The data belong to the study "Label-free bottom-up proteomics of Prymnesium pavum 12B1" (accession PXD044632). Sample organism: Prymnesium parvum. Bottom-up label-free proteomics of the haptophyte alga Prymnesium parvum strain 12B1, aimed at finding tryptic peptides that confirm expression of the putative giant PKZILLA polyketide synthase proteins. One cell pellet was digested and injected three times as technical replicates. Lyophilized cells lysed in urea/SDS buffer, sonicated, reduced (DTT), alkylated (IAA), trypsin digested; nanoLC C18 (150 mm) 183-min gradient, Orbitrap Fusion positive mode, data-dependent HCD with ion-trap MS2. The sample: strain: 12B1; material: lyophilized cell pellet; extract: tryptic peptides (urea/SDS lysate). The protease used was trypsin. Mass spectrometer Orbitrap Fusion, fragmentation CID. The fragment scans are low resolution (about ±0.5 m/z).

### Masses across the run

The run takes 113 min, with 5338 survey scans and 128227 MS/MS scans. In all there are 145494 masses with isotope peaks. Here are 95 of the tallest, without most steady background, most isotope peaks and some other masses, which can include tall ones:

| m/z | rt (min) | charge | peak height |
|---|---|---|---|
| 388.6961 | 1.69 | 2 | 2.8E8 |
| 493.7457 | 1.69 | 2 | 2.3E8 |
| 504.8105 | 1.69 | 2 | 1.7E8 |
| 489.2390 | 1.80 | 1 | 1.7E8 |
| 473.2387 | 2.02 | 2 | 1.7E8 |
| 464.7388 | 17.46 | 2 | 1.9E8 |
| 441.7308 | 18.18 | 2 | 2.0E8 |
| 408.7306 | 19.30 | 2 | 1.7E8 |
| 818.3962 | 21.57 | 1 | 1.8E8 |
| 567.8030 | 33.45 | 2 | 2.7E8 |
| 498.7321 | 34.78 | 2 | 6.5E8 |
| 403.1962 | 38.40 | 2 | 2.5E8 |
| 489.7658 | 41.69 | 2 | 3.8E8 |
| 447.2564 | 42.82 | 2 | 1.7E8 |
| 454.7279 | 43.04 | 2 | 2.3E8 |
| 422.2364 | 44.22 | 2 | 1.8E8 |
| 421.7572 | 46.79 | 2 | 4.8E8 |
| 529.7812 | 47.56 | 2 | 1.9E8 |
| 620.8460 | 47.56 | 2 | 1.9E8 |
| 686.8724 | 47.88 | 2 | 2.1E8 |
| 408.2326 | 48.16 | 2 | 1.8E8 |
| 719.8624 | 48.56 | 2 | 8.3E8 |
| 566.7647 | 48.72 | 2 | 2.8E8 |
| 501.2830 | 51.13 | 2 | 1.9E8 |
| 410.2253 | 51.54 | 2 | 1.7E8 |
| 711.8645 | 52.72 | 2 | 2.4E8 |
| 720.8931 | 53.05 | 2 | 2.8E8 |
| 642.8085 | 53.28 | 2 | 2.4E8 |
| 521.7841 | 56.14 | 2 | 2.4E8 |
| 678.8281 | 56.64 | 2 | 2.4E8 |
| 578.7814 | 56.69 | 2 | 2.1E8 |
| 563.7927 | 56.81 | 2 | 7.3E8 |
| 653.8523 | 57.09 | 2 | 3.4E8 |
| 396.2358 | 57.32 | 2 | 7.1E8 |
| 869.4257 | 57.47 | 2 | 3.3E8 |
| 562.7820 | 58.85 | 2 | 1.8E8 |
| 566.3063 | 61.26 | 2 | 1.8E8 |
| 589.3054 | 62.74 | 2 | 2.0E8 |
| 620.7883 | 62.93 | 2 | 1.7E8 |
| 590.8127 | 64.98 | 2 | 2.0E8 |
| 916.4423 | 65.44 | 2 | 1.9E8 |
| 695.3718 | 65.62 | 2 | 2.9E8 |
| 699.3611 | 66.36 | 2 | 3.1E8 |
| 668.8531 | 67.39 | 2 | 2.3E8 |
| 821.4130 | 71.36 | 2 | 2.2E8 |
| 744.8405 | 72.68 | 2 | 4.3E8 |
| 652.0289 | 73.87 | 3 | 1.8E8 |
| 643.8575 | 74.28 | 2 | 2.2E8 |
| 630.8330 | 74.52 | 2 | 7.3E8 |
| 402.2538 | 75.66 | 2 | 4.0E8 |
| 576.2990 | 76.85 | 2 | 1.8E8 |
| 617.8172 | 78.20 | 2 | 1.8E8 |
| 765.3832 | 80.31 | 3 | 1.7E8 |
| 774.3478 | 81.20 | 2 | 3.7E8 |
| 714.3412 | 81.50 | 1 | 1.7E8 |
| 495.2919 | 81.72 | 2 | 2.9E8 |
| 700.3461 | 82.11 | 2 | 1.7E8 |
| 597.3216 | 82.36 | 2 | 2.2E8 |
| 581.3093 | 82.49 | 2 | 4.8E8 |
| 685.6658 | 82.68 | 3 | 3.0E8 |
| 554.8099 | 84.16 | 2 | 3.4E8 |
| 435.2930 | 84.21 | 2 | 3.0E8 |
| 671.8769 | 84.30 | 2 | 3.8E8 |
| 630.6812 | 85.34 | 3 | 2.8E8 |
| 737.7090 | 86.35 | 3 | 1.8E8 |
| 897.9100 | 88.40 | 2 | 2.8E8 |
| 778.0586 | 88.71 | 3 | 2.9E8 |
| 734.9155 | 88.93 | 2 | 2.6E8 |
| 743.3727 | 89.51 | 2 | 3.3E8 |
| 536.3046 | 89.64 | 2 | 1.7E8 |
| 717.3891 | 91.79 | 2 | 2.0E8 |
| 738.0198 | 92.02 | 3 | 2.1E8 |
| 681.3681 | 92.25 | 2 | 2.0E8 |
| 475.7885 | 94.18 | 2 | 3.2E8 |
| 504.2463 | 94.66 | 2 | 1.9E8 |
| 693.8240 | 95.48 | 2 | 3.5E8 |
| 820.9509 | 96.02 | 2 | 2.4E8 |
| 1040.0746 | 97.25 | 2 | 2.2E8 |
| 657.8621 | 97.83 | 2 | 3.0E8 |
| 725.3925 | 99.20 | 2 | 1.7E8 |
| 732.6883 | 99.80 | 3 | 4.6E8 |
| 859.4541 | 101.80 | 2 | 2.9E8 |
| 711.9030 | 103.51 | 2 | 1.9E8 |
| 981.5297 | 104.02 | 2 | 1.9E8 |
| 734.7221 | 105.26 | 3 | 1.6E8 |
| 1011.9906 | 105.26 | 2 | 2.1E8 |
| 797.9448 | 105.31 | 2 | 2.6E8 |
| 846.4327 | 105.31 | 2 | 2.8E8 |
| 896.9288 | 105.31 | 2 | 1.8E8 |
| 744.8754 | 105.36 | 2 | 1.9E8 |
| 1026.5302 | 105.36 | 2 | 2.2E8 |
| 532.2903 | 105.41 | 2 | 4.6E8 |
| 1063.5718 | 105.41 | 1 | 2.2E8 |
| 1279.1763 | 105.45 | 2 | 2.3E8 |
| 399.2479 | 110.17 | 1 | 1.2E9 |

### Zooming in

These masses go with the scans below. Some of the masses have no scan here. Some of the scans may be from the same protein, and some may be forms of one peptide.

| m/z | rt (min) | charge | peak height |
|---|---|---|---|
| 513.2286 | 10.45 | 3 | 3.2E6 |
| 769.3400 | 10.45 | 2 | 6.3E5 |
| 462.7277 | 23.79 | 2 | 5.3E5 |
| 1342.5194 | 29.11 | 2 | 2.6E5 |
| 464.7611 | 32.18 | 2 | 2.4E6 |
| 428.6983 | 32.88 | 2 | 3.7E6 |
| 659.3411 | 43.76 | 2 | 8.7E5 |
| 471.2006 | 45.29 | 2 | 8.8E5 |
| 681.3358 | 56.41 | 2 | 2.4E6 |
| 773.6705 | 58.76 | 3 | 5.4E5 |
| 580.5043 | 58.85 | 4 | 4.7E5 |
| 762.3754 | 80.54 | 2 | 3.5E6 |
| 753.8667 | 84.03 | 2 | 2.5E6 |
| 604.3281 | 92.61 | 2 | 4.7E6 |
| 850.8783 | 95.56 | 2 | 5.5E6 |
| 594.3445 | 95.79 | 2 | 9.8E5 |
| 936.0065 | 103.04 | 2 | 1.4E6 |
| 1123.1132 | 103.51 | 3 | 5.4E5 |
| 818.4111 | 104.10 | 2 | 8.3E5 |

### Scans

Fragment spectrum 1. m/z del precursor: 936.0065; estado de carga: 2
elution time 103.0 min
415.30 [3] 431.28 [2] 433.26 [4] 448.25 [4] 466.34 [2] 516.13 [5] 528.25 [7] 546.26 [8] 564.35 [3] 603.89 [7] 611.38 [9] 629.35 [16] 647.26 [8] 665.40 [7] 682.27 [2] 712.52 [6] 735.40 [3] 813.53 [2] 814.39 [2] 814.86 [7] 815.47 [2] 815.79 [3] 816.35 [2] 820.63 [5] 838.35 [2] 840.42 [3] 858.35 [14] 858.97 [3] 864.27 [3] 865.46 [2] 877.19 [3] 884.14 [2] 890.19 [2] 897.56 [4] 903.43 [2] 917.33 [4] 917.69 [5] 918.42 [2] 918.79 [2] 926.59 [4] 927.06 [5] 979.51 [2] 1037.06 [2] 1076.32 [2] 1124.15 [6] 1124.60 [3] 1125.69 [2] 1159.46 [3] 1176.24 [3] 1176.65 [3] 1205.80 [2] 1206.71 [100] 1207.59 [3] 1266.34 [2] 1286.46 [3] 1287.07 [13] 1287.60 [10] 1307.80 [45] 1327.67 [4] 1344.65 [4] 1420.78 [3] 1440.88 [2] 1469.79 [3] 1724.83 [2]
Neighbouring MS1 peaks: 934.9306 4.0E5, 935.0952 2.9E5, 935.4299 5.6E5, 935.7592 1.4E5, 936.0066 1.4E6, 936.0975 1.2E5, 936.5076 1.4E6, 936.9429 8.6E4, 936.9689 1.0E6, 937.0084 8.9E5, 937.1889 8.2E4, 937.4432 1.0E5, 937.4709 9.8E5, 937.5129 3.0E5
Leading candidate: YSVTITPPDGGAPIEILK (confidence 90%)
Peak labels: 1206.71 (y12), 1307.80 (y13), 647.26 (b6-H2O), 546.26 (b5-H2O), 603.89 (y12++), 665.40 (b6), 712.52 (y6), 927.06 (precursor-H2O++), 897.56 (y9), 433.26 (b4-H2O), 1207.59 (y12 M+1), 840.42 (y8), 1420.78 (y14), 564.35 (b5), 1724.83 (b17)

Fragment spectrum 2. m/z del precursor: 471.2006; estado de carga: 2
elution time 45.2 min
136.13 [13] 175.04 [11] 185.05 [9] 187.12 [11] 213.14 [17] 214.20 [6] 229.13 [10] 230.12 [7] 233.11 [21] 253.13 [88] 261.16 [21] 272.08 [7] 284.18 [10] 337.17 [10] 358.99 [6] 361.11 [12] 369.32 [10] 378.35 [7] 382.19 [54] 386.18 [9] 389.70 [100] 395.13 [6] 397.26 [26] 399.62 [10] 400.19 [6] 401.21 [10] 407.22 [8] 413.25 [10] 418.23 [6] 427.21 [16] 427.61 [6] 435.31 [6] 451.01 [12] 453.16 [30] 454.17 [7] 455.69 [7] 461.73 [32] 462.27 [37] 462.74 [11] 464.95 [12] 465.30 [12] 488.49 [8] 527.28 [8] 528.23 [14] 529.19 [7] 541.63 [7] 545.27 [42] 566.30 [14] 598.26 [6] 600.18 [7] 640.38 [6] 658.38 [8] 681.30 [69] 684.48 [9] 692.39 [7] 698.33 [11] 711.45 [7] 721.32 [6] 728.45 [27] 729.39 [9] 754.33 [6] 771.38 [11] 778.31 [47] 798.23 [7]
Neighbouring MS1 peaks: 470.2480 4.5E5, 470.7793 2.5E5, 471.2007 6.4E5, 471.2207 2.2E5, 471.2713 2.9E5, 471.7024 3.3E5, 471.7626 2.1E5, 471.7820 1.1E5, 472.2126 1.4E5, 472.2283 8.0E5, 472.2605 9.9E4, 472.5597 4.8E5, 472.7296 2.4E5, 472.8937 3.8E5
Leading candidate: YPDDFER (confidence 98%)
Peak labels: 389.70 (y6++), 681.30 (y5), 778.31 (y6), 462.27 (precursor-H2O++), 233.11 (a2), 261.16 (b2), 566.30 (y4), 175.04 (y1)

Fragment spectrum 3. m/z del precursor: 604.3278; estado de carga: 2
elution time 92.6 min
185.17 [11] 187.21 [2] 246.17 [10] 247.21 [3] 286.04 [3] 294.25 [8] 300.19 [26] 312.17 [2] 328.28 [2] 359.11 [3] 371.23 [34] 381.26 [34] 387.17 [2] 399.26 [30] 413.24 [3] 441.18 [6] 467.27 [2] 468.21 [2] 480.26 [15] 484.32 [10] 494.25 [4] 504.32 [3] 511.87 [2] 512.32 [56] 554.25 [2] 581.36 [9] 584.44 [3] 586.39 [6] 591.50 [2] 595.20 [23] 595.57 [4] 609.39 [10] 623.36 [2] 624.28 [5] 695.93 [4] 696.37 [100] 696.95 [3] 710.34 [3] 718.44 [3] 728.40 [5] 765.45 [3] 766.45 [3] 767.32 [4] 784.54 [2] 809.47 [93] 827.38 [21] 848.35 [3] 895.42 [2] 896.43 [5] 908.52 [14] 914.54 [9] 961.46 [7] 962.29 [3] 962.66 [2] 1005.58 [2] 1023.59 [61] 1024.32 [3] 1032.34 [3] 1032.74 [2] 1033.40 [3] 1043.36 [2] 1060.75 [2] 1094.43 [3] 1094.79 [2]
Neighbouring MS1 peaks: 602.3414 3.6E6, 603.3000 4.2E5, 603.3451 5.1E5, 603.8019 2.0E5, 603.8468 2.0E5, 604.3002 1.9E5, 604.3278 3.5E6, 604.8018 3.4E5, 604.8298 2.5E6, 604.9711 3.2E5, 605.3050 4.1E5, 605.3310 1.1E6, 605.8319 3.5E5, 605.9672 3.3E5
Leading candidate: LADVLSEVSFK (confidence 99%)
Peak labels: 696.37 (y6), 809.47 (y7), 1023.59 (y9), 512.32 (b5), 371.23 (a4), 381.26 (y3), 399.26 (b4), 300.19 (b3), 595.20 (precursor-H2O++), 827.38 (b8), 480.26 (y4), 908.52 (y8), 185.17 (b2), 609.39 (y5), 484.32 (a5), 914.54 (b9), 581.36 (b6-H2O), 294.25 (y2), 896.43 (b9-H2O), 728.40 (b7), 494.25 (b5-H2O), 710.34 (b7-H2O), 1005.58 (y9-H2O)

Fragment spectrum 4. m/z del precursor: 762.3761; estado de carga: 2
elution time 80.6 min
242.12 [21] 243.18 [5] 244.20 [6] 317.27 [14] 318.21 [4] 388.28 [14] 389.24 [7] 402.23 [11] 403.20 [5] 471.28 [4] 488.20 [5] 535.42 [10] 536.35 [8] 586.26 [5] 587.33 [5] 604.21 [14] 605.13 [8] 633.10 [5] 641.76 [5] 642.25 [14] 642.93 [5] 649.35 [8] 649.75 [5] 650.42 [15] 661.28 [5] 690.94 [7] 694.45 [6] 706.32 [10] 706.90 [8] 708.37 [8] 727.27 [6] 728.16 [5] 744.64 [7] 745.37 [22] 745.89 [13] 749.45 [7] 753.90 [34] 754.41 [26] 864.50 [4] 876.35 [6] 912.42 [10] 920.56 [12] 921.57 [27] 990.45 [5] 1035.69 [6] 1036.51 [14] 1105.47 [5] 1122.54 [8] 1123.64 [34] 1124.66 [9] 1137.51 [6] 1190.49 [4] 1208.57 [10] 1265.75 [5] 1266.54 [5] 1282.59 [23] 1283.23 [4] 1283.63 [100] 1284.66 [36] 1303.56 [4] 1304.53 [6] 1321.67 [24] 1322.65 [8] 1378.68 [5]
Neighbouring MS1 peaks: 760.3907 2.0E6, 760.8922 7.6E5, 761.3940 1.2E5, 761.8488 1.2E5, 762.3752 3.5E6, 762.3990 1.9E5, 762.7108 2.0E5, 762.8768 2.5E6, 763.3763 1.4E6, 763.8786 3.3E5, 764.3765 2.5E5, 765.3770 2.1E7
Leading candidate: IQC[+57.0215]SDGTLNFALGK (confidence 99%)
Peak labels: 1282.59 (y12), 745.37 (b7-NH3 or y7-NH3), 242.12 (b2), 317.27 (y3), 604.21 (b5), 388.28 (y4), 920.56 (y9), 402.23 (b3), 535.42 (y5), 706.32 (y13++), 649.35 (y6), 1122.54 (y11), 1035.69 (y10), 661.28 (b6), 641.76 (y12++), 586.26 (b5-H2O), 1303.56 (b12-NH3), 1190.49 (b11-NH3), 471.28 (b4-H2O)

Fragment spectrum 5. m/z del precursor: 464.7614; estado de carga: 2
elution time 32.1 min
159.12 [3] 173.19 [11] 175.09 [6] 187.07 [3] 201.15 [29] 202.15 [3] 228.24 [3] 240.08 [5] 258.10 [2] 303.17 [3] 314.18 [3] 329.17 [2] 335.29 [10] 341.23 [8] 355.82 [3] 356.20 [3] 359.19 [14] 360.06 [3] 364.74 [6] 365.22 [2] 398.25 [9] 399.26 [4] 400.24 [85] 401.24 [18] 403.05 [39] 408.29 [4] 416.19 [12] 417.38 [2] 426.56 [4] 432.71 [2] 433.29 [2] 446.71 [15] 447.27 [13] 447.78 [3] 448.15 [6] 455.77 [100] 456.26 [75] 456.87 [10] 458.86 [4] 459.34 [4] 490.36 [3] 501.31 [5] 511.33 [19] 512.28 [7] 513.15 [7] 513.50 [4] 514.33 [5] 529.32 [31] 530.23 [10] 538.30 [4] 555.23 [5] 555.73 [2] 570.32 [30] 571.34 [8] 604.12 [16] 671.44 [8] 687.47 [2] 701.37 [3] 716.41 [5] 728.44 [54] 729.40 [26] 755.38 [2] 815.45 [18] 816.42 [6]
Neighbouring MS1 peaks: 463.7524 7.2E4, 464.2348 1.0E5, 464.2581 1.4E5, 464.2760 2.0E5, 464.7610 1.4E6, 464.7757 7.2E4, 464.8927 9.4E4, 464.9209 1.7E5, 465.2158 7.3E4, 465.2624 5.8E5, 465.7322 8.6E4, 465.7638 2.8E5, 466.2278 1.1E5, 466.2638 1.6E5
Leading candidate: ISGTGLPQR (confidence 99%)
Peak labels: 455.77 (precursor-H2O++), 400.24 (y3), 728.44 (y7), 529.32 (b6), 570.32 (y5), 201.15 (b2), 729.40 (y7 M+1), 511.33 (b6-H2O), 815.45 (y8), 401.24 (y3 M+1), 359.19 (b4), 416.19 (b5), 173.19 (a2), 530.23 (b6 M+1), 398.25 (b5-H2O), 671.44 (y6), 571.34 (y5 M+1), 341.23 (b4-H2O), 512.28 (b6-H2O M+1), 816.42 (y8 M+1), 364.74 (y7++), 175.09 (y1), 240.08 (b3-H2O), 501.31 (a6), 303.17 (y2), 360.06 (b4 M+1), 258.10 (b3), 417.38 (b5 M+1)

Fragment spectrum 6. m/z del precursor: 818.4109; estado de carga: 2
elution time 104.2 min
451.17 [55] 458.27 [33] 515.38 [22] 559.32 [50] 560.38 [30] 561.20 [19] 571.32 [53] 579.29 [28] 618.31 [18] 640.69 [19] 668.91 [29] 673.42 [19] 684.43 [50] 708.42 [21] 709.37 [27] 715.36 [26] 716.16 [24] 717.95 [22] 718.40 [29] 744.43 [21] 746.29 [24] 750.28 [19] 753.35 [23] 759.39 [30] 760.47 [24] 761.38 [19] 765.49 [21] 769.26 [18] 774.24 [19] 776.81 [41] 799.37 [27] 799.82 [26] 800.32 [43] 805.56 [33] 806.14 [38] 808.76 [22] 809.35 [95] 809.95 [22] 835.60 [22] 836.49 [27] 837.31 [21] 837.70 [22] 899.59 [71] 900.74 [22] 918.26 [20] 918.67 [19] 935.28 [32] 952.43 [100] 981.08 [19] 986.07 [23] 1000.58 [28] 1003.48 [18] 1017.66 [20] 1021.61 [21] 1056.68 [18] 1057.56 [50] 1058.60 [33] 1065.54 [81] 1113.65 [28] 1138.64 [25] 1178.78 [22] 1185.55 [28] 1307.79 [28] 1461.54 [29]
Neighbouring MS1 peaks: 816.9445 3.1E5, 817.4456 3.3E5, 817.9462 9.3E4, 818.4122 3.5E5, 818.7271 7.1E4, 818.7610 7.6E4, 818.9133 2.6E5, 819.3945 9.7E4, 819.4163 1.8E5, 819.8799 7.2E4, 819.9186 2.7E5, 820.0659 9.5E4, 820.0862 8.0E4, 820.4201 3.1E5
Leading candidate: SLQEILDEEQYLR (confidence 99%)
Peak labels: 952.43 (y7), 809.35 (precursor-H2O++), 1065.54 (y8), 451.17 (y3), 571.32 (b5), 684.43 (b6), 1057.56 (b9), 458.27 (b4), 1058.60 (b9 M+1), 718.40 (y11++), 1185.55 (b10), 579.29 (y4), 1307.79 (y10), 799.37 (b7), 708.42 (y5)

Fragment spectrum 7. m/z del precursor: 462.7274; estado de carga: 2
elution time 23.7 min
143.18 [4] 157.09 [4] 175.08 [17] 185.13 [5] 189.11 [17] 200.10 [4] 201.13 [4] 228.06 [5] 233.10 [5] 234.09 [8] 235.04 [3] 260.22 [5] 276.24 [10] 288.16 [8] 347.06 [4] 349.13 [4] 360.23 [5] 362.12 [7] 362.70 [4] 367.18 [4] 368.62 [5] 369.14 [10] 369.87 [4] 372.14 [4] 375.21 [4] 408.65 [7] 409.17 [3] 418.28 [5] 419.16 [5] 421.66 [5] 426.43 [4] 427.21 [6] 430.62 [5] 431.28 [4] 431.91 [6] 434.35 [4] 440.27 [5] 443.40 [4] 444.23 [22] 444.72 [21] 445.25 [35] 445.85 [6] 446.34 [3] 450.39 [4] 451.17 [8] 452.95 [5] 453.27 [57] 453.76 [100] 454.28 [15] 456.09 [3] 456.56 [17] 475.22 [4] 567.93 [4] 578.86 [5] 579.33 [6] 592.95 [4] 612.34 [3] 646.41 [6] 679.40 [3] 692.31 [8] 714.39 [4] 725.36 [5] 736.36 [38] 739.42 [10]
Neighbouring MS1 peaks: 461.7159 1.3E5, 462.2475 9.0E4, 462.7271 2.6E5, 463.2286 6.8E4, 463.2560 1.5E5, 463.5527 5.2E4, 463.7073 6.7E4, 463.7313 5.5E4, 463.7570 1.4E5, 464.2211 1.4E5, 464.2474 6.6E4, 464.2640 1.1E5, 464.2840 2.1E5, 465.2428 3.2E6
Leading candidate: STGNNYLR (confidence 99%)
Peak labels: 453.76 (precursor-H2O++), 736.36 (y6), 175.08 (y1), 189.11 (b2), 369.14 (y6++), 288.16 (y2), 451.17 (y3), 228.06 (b3-H2O), 157.09 (y1-H2O), 456.09 (b5-H2O), 679.40 (y5)

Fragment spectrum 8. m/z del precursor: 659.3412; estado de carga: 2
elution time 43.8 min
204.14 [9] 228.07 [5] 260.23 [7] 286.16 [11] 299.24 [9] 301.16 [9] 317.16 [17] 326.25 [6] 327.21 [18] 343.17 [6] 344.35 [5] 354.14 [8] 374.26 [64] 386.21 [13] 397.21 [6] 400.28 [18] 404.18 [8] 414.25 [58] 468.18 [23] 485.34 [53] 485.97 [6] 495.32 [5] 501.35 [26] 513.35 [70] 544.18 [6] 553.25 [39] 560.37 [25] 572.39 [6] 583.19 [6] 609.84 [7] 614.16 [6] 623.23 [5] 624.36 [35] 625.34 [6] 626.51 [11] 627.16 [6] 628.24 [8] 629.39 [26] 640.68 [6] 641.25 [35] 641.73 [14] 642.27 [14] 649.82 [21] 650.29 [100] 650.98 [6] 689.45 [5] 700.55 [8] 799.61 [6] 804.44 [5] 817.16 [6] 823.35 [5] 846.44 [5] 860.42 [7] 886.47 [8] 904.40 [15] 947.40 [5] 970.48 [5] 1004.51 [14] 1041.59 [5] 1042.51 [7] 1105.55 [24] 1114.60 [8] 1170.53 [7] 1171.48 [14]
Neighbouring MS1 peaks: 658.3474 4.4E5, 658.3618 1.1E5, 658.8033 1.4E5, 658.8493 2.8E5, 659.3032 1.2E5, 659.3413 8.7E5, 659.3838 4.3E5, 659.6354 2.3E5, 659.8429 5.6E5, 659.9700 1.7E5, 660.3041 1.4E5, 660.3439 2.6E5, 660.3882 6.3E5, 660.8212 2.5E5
Leading candidate: VLTGSC[+57.0215]AGASPIGK (confidence 99%)
Peak labels: 650.29 (precursor-H2O++), 414.25 (y4), 553.25 (y12++), 629.39 (y7), 501.35 (y5), 1105.55 (y12), 317.16 (y3), 904.40 (b10), 1171.48 (b13), 1004.51 (y11), 286.16 (a3), 299.24 (y3-H2O), 204.14 (y2), 700.55 (y8), 1114.60 (b12), 886.47 (b10-H2O), 609.84 (y13++), 860.42 (y9), 397.21 (y4-NH3), 572.39 (y6), 343.17 (a4), 947.40 (y10), 689.45 (b7)

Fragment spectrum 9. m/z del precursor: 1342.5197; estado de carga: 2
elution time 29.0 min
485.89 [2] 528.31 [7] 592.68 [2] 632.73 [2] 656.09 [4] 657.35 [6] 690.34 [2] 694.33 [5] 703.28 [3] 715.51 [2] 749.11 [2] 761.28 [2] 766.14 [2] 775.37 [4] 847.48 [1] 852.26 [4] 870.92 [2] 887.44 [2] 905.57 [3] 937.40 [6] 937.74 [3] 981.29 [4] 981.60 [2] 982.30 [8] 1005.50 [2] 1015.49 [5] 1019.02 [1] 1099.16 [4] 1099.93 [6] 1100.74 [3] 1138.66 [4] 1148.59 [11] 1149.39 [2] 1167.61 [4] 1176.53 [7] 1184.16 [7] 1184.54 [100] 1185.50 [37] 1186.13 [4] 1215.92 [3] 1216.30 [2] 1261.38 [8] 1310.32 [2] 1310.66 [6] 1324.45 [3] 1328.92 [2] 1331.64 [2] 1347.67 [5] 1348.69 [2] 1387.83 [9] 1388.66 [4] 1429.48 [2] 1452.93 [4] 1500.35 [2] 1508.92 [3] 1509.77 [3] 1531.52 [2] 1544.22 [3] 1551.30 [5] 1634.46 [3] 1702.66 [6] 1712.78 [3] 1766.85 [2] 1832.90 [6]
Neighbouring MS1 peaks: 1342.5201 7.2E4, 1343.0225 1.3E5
Leading candidate: no confident match

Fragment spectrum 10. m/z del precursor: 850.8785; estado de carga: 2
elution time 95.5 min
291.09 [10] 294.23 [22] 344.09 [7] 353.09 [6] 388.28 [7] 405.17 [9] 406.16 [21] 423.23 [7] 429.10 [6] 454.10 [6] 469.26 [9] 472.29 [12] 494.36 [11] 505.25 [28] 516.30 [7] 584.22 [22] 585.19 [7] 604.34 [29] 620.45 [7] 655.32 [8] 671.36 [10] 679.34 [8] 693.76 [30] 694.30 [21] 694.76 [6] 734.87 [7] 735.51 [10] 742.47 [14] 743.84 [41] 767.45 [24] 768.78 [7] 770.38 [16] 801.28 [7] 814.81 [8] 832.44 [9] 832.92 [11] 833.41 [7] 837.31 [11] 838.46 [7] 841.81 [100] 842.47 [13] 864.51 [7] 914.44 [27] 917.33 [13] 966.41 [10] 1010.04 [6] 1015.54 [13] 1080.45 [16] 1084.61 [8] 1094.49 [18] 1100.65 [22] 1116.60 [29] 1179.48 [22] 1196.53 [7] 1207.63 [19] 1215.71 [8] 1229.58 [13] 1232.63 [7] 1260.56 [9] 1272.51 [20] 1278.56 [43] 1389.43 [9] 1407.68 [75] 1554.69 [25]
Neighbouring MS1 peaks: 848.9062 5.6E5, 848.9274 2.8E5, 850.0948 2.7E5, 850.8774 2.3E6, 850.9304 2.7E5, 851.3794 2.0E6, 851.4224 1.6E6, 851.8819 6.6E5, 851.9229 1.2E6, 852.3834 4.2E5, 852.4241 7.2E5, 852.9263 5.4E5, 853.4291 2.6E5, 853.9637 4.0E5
Leading candidate: QGDQGDWFYVVDSGK (confidence 99%)
Peak labels: 841.81 (precursor-H2O++), 1278.56 (b11-NH3), 604.34 (y6), 505.25 (y5), 914.44 (y8), 1554.69 (b14), 767.45 (y7), 1100.65 (y9), 1179.48 (b10-NH3), 584.22 (b6-NH3), 406.16 (y4), 1272.51 (y11), 1080.45 (b9-NH3), 917.33 (b8-NH3), 291.09 (y3), 469.26 (b5-NH3), 1215.71 (y10), 585.19 (b6-NH3 M+1), 388.28 (y4-H2O), 1196.53 (b10), 429.10 (b4)

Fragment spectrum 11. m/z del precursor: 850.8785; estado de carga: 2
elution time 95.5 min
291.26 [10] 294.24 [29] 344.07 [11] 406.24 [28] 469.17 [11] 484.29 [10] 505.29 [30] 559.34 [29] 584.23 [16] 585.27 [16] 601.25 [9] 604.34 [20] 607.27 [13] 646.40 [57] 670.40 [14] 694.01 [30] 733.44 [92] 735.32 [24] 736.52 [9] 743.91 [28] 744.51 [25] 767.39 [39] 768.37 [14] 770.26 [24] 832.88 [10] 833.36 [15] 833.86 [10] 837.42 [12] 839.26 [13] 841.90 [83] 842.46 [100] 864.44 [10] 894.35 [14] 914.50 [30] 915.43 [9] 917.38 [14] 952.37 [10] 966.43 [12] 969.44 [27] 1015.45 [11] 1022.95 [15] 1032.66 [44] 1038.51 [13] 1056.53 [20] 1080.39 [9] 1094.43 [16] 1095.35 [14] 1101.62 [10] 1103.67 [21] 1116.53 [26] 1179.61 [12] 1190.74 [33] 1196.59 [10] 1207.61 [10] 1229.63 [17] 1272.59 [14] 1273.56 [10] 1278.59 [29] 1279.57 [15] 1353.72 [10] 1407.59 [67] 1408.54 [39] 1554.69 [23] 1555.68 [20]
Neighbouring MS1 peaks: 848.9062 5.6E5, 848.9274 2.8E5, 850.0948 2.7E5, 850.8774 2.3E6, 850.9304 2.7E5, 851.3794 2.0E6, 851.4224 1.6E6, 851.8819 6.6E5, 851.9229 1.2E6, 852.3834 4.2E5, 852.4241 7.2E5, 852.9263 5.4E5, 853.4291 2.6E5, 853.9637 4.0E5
The same precursor as scan 10 and at about the same time. Shared peaks include that scan's b14, y3, y4, y5, y6, y7, y8 and y11.
Leading candidate: QGDQGDWFYVVDSGK (confidence 99%)
Peak labels: 841.90 (precursor-H2O++), 767.39 (y7), 505.29 (y5), 914.50 (y8), 1278.59 (b11-NH3), 406.24 (y4), 770.26 (b7-NH3), 1554.69 (b14), 604.34 (y6), 584.23 (b6-NH3), 1279.57 (b11-NH3 M+1), 768.37 (y7 M+1), 1272.59 (y11), 917.38 (b8-NH3), 469.17 (b5-NH3), 1196.59 (b10), 291.26 (y3), 1273.56 (y11 M+1), 1080.39 (b9-NH3), 601.25 (b6), 915.43 (y8 M+1)

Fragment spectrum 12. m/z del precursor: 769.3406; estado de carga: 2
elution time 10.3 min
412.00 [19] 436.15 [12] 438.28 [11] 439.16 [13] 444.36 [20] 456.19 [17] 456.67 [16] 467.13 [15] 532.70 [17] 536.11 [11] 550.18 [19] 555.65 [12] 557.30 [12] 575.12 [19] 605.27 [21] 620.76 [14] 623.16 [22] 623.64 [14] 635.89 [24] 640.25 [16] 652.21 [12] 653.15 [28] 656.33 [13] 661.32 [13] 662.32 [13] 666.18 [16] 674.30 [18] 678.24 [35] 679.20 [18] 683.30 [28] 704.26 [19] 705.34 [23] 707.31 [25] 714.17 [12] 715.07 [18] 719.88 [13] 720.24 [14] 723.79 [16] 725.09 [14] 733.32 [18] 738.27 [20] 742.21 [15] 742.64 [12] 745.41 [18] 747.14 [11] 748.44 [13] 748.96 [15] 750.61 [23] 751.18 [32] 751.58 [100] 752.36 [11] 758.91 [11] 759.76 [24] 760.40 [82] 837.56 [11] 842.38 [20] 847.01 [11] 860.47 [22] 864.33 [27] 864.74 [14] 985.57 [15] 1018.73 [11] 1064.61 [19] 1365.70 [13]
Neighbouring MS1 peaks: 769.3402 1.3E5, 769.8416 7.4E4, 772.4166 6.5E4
Leading candidate: ATEGDTVADKNC[+57.0215]EK (confidence 99%)
Peak labels: 760.40 (precursor-H2O++), 678.24 (y5), 683.30 (y12++), 864.33 (y7), 860.47 (b9), 842.38 (b9-H2O), 550.18 (y4), 1064.61 (y9), 575.12 (b6), 674.30 (b7), 745.41 (b8), 679.20 (y5 M+1), 532.70 (y9++), 456.19 (b5-H2O), 661.32 (y5-NH3), 1365.70 (y12), 656.33 (b7-H2O), 436.15 (y3), 557.30 (b6-H2O)

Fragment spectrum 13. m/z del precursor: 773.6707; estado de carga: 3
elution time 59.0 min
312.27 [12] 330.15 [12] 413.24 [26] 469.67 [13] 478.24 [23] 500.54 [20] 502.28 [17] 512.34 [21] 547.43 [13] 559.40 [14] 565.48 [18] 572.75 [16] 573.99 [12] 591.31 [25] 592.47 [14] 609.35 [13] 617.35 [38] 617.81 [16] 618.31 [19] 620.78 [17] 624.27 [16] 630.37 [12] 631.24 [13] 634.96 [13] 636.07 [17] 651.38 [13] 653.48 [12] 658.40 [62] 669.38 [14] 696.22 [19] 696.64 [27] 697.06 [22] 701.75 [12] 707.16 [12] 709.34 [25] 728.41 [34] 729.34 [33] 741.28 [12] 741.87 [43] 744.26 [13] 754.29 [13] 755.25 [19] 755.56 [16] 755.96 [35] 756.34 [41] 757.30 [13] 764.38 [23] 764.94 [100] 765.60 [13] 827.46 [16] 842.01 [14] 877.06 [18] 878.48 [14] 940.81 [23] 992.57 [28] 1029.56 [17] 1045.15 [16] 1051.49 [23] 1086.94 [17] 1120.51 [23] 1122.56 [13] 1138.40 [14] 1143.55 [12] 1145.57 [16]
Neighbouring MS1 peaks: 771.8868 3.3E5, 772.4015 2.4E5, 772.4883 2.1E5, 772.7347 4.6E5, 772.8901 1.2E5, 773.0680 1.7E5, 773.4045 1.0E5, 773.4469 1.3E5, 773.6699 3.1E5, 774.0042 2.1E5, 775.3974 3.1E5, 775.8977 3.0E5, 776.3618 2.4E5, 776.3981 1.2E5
Leading candidate: DYC[+57.0215]GAAHYLSPEQVSGQGHDK (confidence 99%)
Peak labels: 728.41 (y7), 591.31 (y11++), 478.24 (b4-H2O or y9++), 1051.49 (b9), 877.06 (y16++), 1086.94 (b20++), 1029.56 (b19++), 624.27 (y6-NH3), 827.46 (y8), 1138.40 (b10), 634.96 (y12++)

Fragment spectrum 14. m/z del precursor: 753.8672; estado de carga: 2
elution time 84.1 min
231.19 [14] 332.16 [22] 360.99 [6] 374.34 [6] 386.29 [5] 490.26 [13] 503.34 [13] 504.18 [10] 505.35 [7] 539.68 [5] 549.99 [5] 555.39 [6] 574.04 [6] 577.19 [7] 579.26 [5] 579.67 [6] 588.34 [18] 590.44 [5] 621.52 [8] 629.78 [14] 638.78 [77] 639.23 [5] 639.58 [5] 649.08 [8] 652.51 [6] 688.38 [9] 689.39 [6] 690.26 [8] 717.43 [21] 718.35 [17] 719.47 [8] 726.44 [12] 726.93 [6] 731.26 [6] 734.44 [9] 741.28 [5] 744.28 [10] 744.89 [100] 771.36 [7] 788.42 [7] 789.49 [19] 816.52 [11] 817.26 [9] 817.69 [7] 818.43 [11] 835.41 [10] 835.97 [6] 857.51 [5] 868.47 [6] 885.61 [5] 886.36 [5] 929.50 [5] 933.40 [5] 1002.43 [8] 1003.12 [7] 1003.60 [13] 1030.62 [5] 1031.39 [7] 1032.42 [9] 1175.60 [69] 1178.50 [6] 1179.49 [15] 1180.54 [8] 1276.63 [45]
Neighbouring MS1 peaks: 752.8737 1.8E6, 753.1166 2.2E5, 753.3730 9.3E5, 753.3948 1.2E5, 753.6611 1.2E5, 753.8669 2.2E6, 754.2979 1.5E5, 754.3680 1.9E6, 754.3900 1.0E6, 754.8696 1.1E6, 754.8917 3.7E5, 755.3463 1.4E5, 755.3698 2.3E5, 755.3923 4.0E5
Leading candidate: TETPNETLMELTK (confidence 99%)
Peak labels: 744.89 (precursor-H2O++), 638.78 (y11++), 1175.60 (y10), 1276.63 (y11), 332.16 (b3), 717.43 (y6-NH3), 588.34 (y10++), 629.78 (y11-H2O++), 231.19 (b2 or y2-NH3), 490.26 (y4), 818.43 (y7-NH3), 835.41 (y7), 734.44 (y6), 868.47 (b8-H2O), 886.36 (b8)

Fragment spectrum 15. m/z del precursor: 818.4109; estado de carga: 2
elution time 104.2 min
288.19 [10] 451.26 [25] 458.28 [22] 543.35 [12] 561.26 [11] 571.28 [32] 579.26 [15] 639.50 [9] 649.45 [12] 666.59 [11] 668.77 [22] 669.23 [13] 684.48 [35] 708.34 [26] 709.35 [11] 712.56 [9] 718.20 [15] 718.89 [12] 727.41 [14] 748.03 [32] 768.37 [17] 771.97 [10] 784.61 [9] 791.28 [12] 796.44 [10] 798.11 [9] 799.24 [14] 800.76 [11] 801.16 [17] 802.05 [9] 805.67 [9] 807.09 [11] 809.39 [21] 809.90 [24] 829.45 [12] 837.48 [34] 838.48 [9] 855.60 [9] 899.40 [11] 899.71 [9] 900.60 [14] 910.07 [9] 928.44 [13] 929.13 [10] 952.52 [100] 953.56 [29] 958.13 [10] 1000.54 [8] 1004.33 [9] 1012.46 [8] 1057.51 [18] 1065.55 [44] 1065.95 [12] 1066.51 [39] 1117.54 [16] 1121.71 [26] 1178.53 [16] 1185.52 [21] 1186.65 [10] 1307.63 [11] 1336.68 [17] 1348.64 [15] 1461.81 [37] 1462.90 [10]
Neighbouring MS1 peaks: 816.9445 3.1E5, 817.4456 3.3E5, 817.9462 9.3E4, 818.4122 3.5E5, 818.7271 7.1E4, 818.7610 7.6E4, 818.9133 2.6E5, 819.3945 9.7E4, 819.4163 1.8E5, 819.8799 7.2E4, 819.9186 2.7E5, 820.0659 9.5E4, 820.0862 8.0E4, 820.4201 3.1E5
Same precursor as scan 6 and at about the same time. Shared peaks include that scan's b9, b10, y3, y4, y5, y7, y8 and y10.
Leading candidate: SLQEILDEEQYLR (confidence 99%)
Peak labels: 952.52 (y7), 1065.55 (y8), 1461.81 (b12), 684.48 (b6), 837.48 (y6), 571.28 (b5), 953.56 (y7 M+1), 708.34 (y5), 451.26 (y3), 458.28 (b4), 1185.52 (b10), 809.39 (precursor-H2O++), 1057.51 (b9), 1178.53 (y9), 1348.64 (b11), 579.26 (y4), 928.44 (b8), 543.35 (a5), 709.35 (y5 M+1), 1307.63 (y10), 561.26 (y4-H2O), 1186.65 (b10 M+1), 288.19 (y2), 1462.90 (b12 M+1), 838.48 (y6 M+1)

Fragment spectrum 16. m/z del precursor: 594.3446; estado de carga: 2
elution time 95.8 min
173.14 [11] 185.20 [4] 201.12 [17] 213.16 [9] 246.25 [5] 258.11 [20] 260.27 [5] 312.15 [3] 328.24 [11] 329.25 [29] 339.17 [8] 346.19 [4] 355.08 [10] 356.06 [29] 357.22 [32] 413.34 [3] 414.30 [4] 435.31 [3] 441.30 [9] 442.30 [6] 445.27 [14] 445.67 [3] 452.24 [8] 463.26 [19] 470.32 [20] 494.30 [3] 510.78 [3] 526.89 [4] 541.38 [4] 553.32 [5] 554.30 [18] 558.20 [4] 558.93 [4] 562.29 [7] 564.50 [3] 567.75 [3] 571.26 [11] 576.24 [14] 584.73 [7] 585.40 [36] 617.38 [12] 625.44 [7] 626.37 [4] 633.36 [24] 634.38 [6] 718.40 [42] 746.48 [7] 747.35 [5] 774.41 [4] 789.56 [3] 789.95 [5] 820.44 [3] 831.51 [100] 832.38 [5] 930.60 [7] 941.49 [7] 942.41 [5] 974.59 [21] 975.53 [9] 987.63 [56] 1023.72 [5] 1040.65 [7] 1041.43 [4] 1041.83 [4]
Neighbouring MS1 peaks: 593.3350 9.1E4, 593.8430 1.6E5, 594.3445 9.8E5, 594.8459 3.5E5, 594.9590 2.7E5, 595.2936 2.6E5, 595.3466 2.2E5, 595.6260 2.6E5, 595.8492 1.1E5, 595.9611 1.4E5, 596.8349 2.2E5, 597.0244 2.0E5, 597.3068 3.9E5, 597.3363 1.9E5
Leading candidate: SLGVLTEDILK (confidence 99%)
Peak labels: 831.51 (y7), 987.63 (y9), 718.40 (y6), 585.40 (precursor-H2O++), 357.22 (b4), 329.25 (a4), 470.32 (b5), 258.11 (b3), 201.12 (b2), 617.38 (y5), 173.14 (a2), 571.26 (b6), 452.24 (b5-H2O), 339.17 (b4-H2O), 930.60 (y8), 260.27 (y2), 553.32 (b6-H2O), 832.38 (y7 M+1), 1023.72 (b10-H2O), 494.30 (y9++)

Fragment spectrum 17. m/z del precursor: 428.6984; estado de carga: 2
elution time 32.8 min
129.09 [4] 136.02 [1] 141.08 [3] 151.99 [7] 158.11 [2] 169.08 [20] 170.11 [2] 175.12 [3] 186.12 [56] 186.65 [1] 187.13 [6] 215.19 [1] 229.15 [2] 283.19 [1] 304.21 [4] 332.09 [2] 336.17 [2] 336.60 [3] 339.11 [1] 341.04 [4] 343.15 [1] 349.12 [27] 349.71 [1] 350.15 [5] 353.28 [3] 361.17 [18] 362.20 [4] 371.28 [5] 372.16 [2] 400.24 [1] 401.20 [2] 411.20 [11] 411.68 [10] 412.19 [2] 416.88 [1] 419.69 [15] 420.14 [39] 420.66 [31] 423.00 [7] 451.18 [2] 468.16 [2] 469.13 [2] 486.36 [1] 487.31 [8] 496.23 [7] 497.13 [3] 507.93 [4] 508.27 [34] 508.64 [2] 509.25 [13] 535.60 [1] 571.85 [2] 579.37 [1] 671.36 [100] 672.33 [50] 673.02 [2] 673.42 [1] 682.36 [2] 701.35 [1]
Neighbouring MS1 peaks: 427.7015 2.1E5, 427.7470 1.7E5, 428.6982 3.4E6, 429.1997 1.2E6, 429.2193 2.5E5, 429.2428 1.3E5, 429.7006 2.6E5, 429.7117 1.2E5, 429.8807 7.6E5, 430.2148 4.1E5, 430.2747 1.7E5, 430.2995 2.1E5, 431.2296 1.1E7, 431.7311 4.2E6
Leading candidate: GQYFGER (confidence 99%)
Peak labels: 671.36 (y5), 186.12 (b2), 672.33 (y5 M+1), 420.14 (precursor-H2O++), 508.27 (y4), 420.66 (precursor-NH3++), 349.12 (b3), 169.08 (b2-NH3), 361.17 (y3), 496.23 (b4), 362.20 (y3 M+1), 304.21 (y2), 175.12 (y1), 497.13 (b4 M+1)

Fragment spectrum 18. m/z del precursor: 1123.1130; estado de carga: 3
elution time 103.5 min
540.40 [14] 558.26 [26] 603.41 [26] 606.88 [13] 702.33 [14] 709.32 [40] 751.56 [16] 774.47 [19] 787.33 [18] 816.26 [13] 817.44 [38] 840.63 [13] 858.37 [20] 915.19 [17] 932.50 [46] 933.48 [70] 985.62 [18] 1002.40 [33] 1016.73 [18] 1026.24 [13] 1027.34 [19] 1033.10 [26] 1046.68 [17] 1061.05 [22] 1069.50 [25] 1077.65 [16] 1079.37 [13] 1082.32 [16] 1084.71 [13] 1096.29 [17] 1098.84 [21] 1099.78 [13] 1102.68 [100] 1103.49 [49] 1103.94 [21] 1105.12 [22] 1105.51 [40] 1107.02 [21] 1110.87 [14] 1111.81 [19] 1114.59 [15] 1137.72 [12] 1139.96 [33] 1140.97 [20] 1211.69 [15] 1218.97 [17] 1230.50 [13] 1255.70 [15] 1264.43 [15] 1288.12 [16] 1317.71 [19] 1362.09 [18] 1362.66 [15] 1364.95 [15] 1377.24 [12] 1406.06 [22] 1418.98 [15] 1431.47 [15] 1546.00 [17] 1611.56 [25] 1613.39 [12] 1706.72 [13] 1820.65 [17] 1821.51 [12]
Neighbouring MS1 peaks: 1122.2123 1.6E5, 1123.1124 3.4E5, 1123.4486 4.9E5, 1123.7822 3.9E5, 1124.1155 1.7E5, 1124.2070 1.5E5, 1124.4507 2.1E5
Leading candidate: GGGGGGSGAGGDAGSEGDDDGDDDDSQGLDTLDDLIK (confidence 90%)
Peak labels: 1102.68 (y10), 1103.49 (y10 M+1), 932.50 (y8), 709.32 (b19++), 817.44 (y7), 1002.40 (b15), 603.41 (y5), 1033.10 (y19++), 558.26 (b9), 1069.50 (b26++), 1406.06 (y28++), 858.37 (b13), 1317.71 (y12), 774.47 (y14++), 787.33 (b12), 1820.65 (b23), 1255.70 (y24++), 1377.24 (y27++), 1821.51 (b23 M+1)

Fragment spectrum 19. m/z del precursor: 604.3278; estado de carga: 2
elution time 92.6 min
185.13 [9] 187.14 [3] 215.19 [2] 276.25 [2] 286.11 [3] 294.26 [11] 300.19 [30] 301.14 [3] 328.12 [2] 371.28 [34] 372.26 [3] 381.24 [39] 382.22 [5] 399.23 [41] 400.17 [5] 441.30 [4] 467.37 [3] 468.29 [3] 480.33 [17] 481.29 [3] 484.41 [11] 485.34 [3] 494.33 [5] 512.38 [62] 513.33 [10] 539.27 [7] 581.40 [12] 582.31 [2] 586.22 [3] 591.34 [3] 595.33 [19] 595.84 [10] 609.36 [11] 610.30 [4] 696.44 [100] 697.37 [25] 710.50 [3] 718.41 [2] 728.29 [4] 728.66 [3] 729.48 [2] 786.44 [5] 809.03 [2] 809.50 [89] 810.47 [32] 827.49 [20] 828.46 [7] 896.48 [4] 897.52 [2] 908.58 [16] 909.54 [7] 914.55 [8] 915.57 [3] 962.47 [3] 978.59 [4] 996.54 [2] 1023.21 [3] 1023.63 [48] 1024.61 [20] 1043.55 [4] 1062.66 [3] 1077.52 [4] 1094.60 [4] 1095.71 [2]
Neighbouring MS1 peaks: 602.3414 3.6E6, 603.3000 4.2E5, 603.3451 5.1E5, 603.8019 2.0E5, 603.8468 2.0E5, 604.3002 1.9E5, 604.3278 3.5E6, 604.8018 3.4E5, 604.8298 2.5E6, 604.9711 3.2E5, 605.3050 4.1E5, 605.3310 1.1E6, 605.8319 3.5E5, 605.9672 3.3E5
Same precursor as scan 3 and at about the same time. Recurring here: scan 3's y2, y3, y4, y5, y6, y7, y8 and y9.
Leading candidate: LADVLSEVSFK (confidence 99%)
Peak labels: 696.44 (y6), 809.50 (y7), 512.38 (b5), 1023.63 (y9), 399.23 (b4), 381.24 (y3), 371.28 (a4), 810.47 (y7 M+1), 300.19 (b3), 697.37 (y6 M+1), 1024.61 (y9 M+1), 827.49 (b8), 595.33 (precursor-H2O++), 480.33 (y4), 908.58 (y8), 581.40 (b6-H2O), 484.41 (a5), 294.26 (y2), 609.36 (y5), 513.33 (b5 M+1), 185.13 (b2), 914.55 (b9), 828.46 (b8 M+1), 909.54 (y8 M+1), 494.33 (b5-H2O), 400.17 (b4 M+1), 728.29 (b7), 1043.55 (b10-H2O), 1077.52 (y10-NH3), 1094.60 (y10), 610.30 (y5 M+1), 896.48 (b9-H2O), 915.57 (b9 M+1), 481.29 (y4 M+1), 591.34 (y5-H2O), 710.50 (b7-H2O), 276.25 (y2-H2O), 582.31 (b6-H2O M+1), 1095.71 (y10 M+1)

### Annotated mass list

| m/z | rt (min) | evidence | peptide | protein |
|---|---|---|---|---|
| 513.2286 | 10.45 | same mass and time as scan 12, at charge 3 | ATEGDTVADKNC[+57.0215]EK | Proteasome subunit beta (A0AB34K2H2) |
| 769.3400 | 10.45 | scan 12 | ATEGDTVADKNC[+57.0215]EK | Proteasome subunit beta (A0AB34K2H2) |
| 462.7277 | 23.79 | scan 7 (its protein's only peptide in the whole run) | STGNNYLR | Charged multivesicular body protein 1a (A0AB34JCF0) (rests on one peptide) |
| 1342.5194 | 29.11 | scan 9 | unknown | - |
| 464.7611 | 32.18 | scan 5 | ISGTGLPQR | protein-serine/threonine phosphatase (A0AB34K651) |
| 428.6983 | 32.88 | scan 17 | GQYFGER | protein-serine/threonine phosphatase (A0AB34K651) |
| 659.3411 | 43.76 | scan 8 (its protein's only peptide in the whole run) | VLTGSC[+57.0215]AGASPIGK | Major facilitator superfamily (MFS) profile domain-containing protein (A0AB34JIM5) (rests on one peptide) |
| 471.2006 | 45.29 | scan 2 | YPDDFER | protein-serine/threonine phosphatase (A0AB34K651) |
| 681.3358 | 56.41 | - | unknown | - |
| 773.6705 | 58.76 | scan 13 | DYC[+57.0215]GAAHYLSPEQVSGQGHDK | protein-serine/threonine phosphatase (A0AB34K651) |
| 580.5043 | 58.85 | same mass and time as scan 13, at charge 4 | DYC[+57.0215]GAAHYLSPEQVSGQGHDK | protein-serine/threonine phosphatase (A0AB34K651) |
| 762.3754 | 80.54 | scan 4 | IQC[+57.0215]SDGTLNFALGK | protein-serine/threonine phosphatase (A0AB34K651) |
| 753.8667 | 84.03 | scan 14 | TETPNETLMELTK | protein-serine/threonine phosphatase (A0AB34K651) |
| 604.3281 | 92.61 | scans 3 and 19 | LADVLSEVSFK | protein-serine/threonine phosphatase (A0AB34K651) |
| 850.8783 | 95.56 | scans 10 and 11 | QGDQGDWFYVVDSGK | protein-serine/threonine phosphatase (A0AB34K651) |
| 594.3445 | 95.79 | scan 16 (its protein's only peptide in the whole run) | SLGVLTEDILK | SAP domain-containing protein (A0AB34K7N9) (rests on one peptide) |
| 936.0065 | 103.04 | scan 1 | YSVTITPPDGGAPIEILK | protein-serine/threonine phosphatase (A0AB34K651) |
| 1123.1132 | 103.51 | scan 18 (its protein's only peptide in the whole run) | GGGGGGSGAGGDAGSEGDDDGDDDDSQGLDTLDDLIK | Uncharacterized protein (A0AB34K242) (rests on one peptide) |
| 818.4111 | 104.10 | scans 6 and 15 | SLQEILDEEQYLR | Vps72/YL1 C-terminal domain-containing protein (A0AB34K463) |

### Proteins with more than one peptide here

- Scans 1, 2, 3, 4, 5, 10, 11, 13, 14, 17 and 19: 9 peptides of protein-serine/threonine phosphatase (AB1Y20_009579, A0AB34K651). These scans cover residues 79-92, 167-173, 521-553, 628-638, 666-685, 911-931 and 975-983 of its 1066 residues.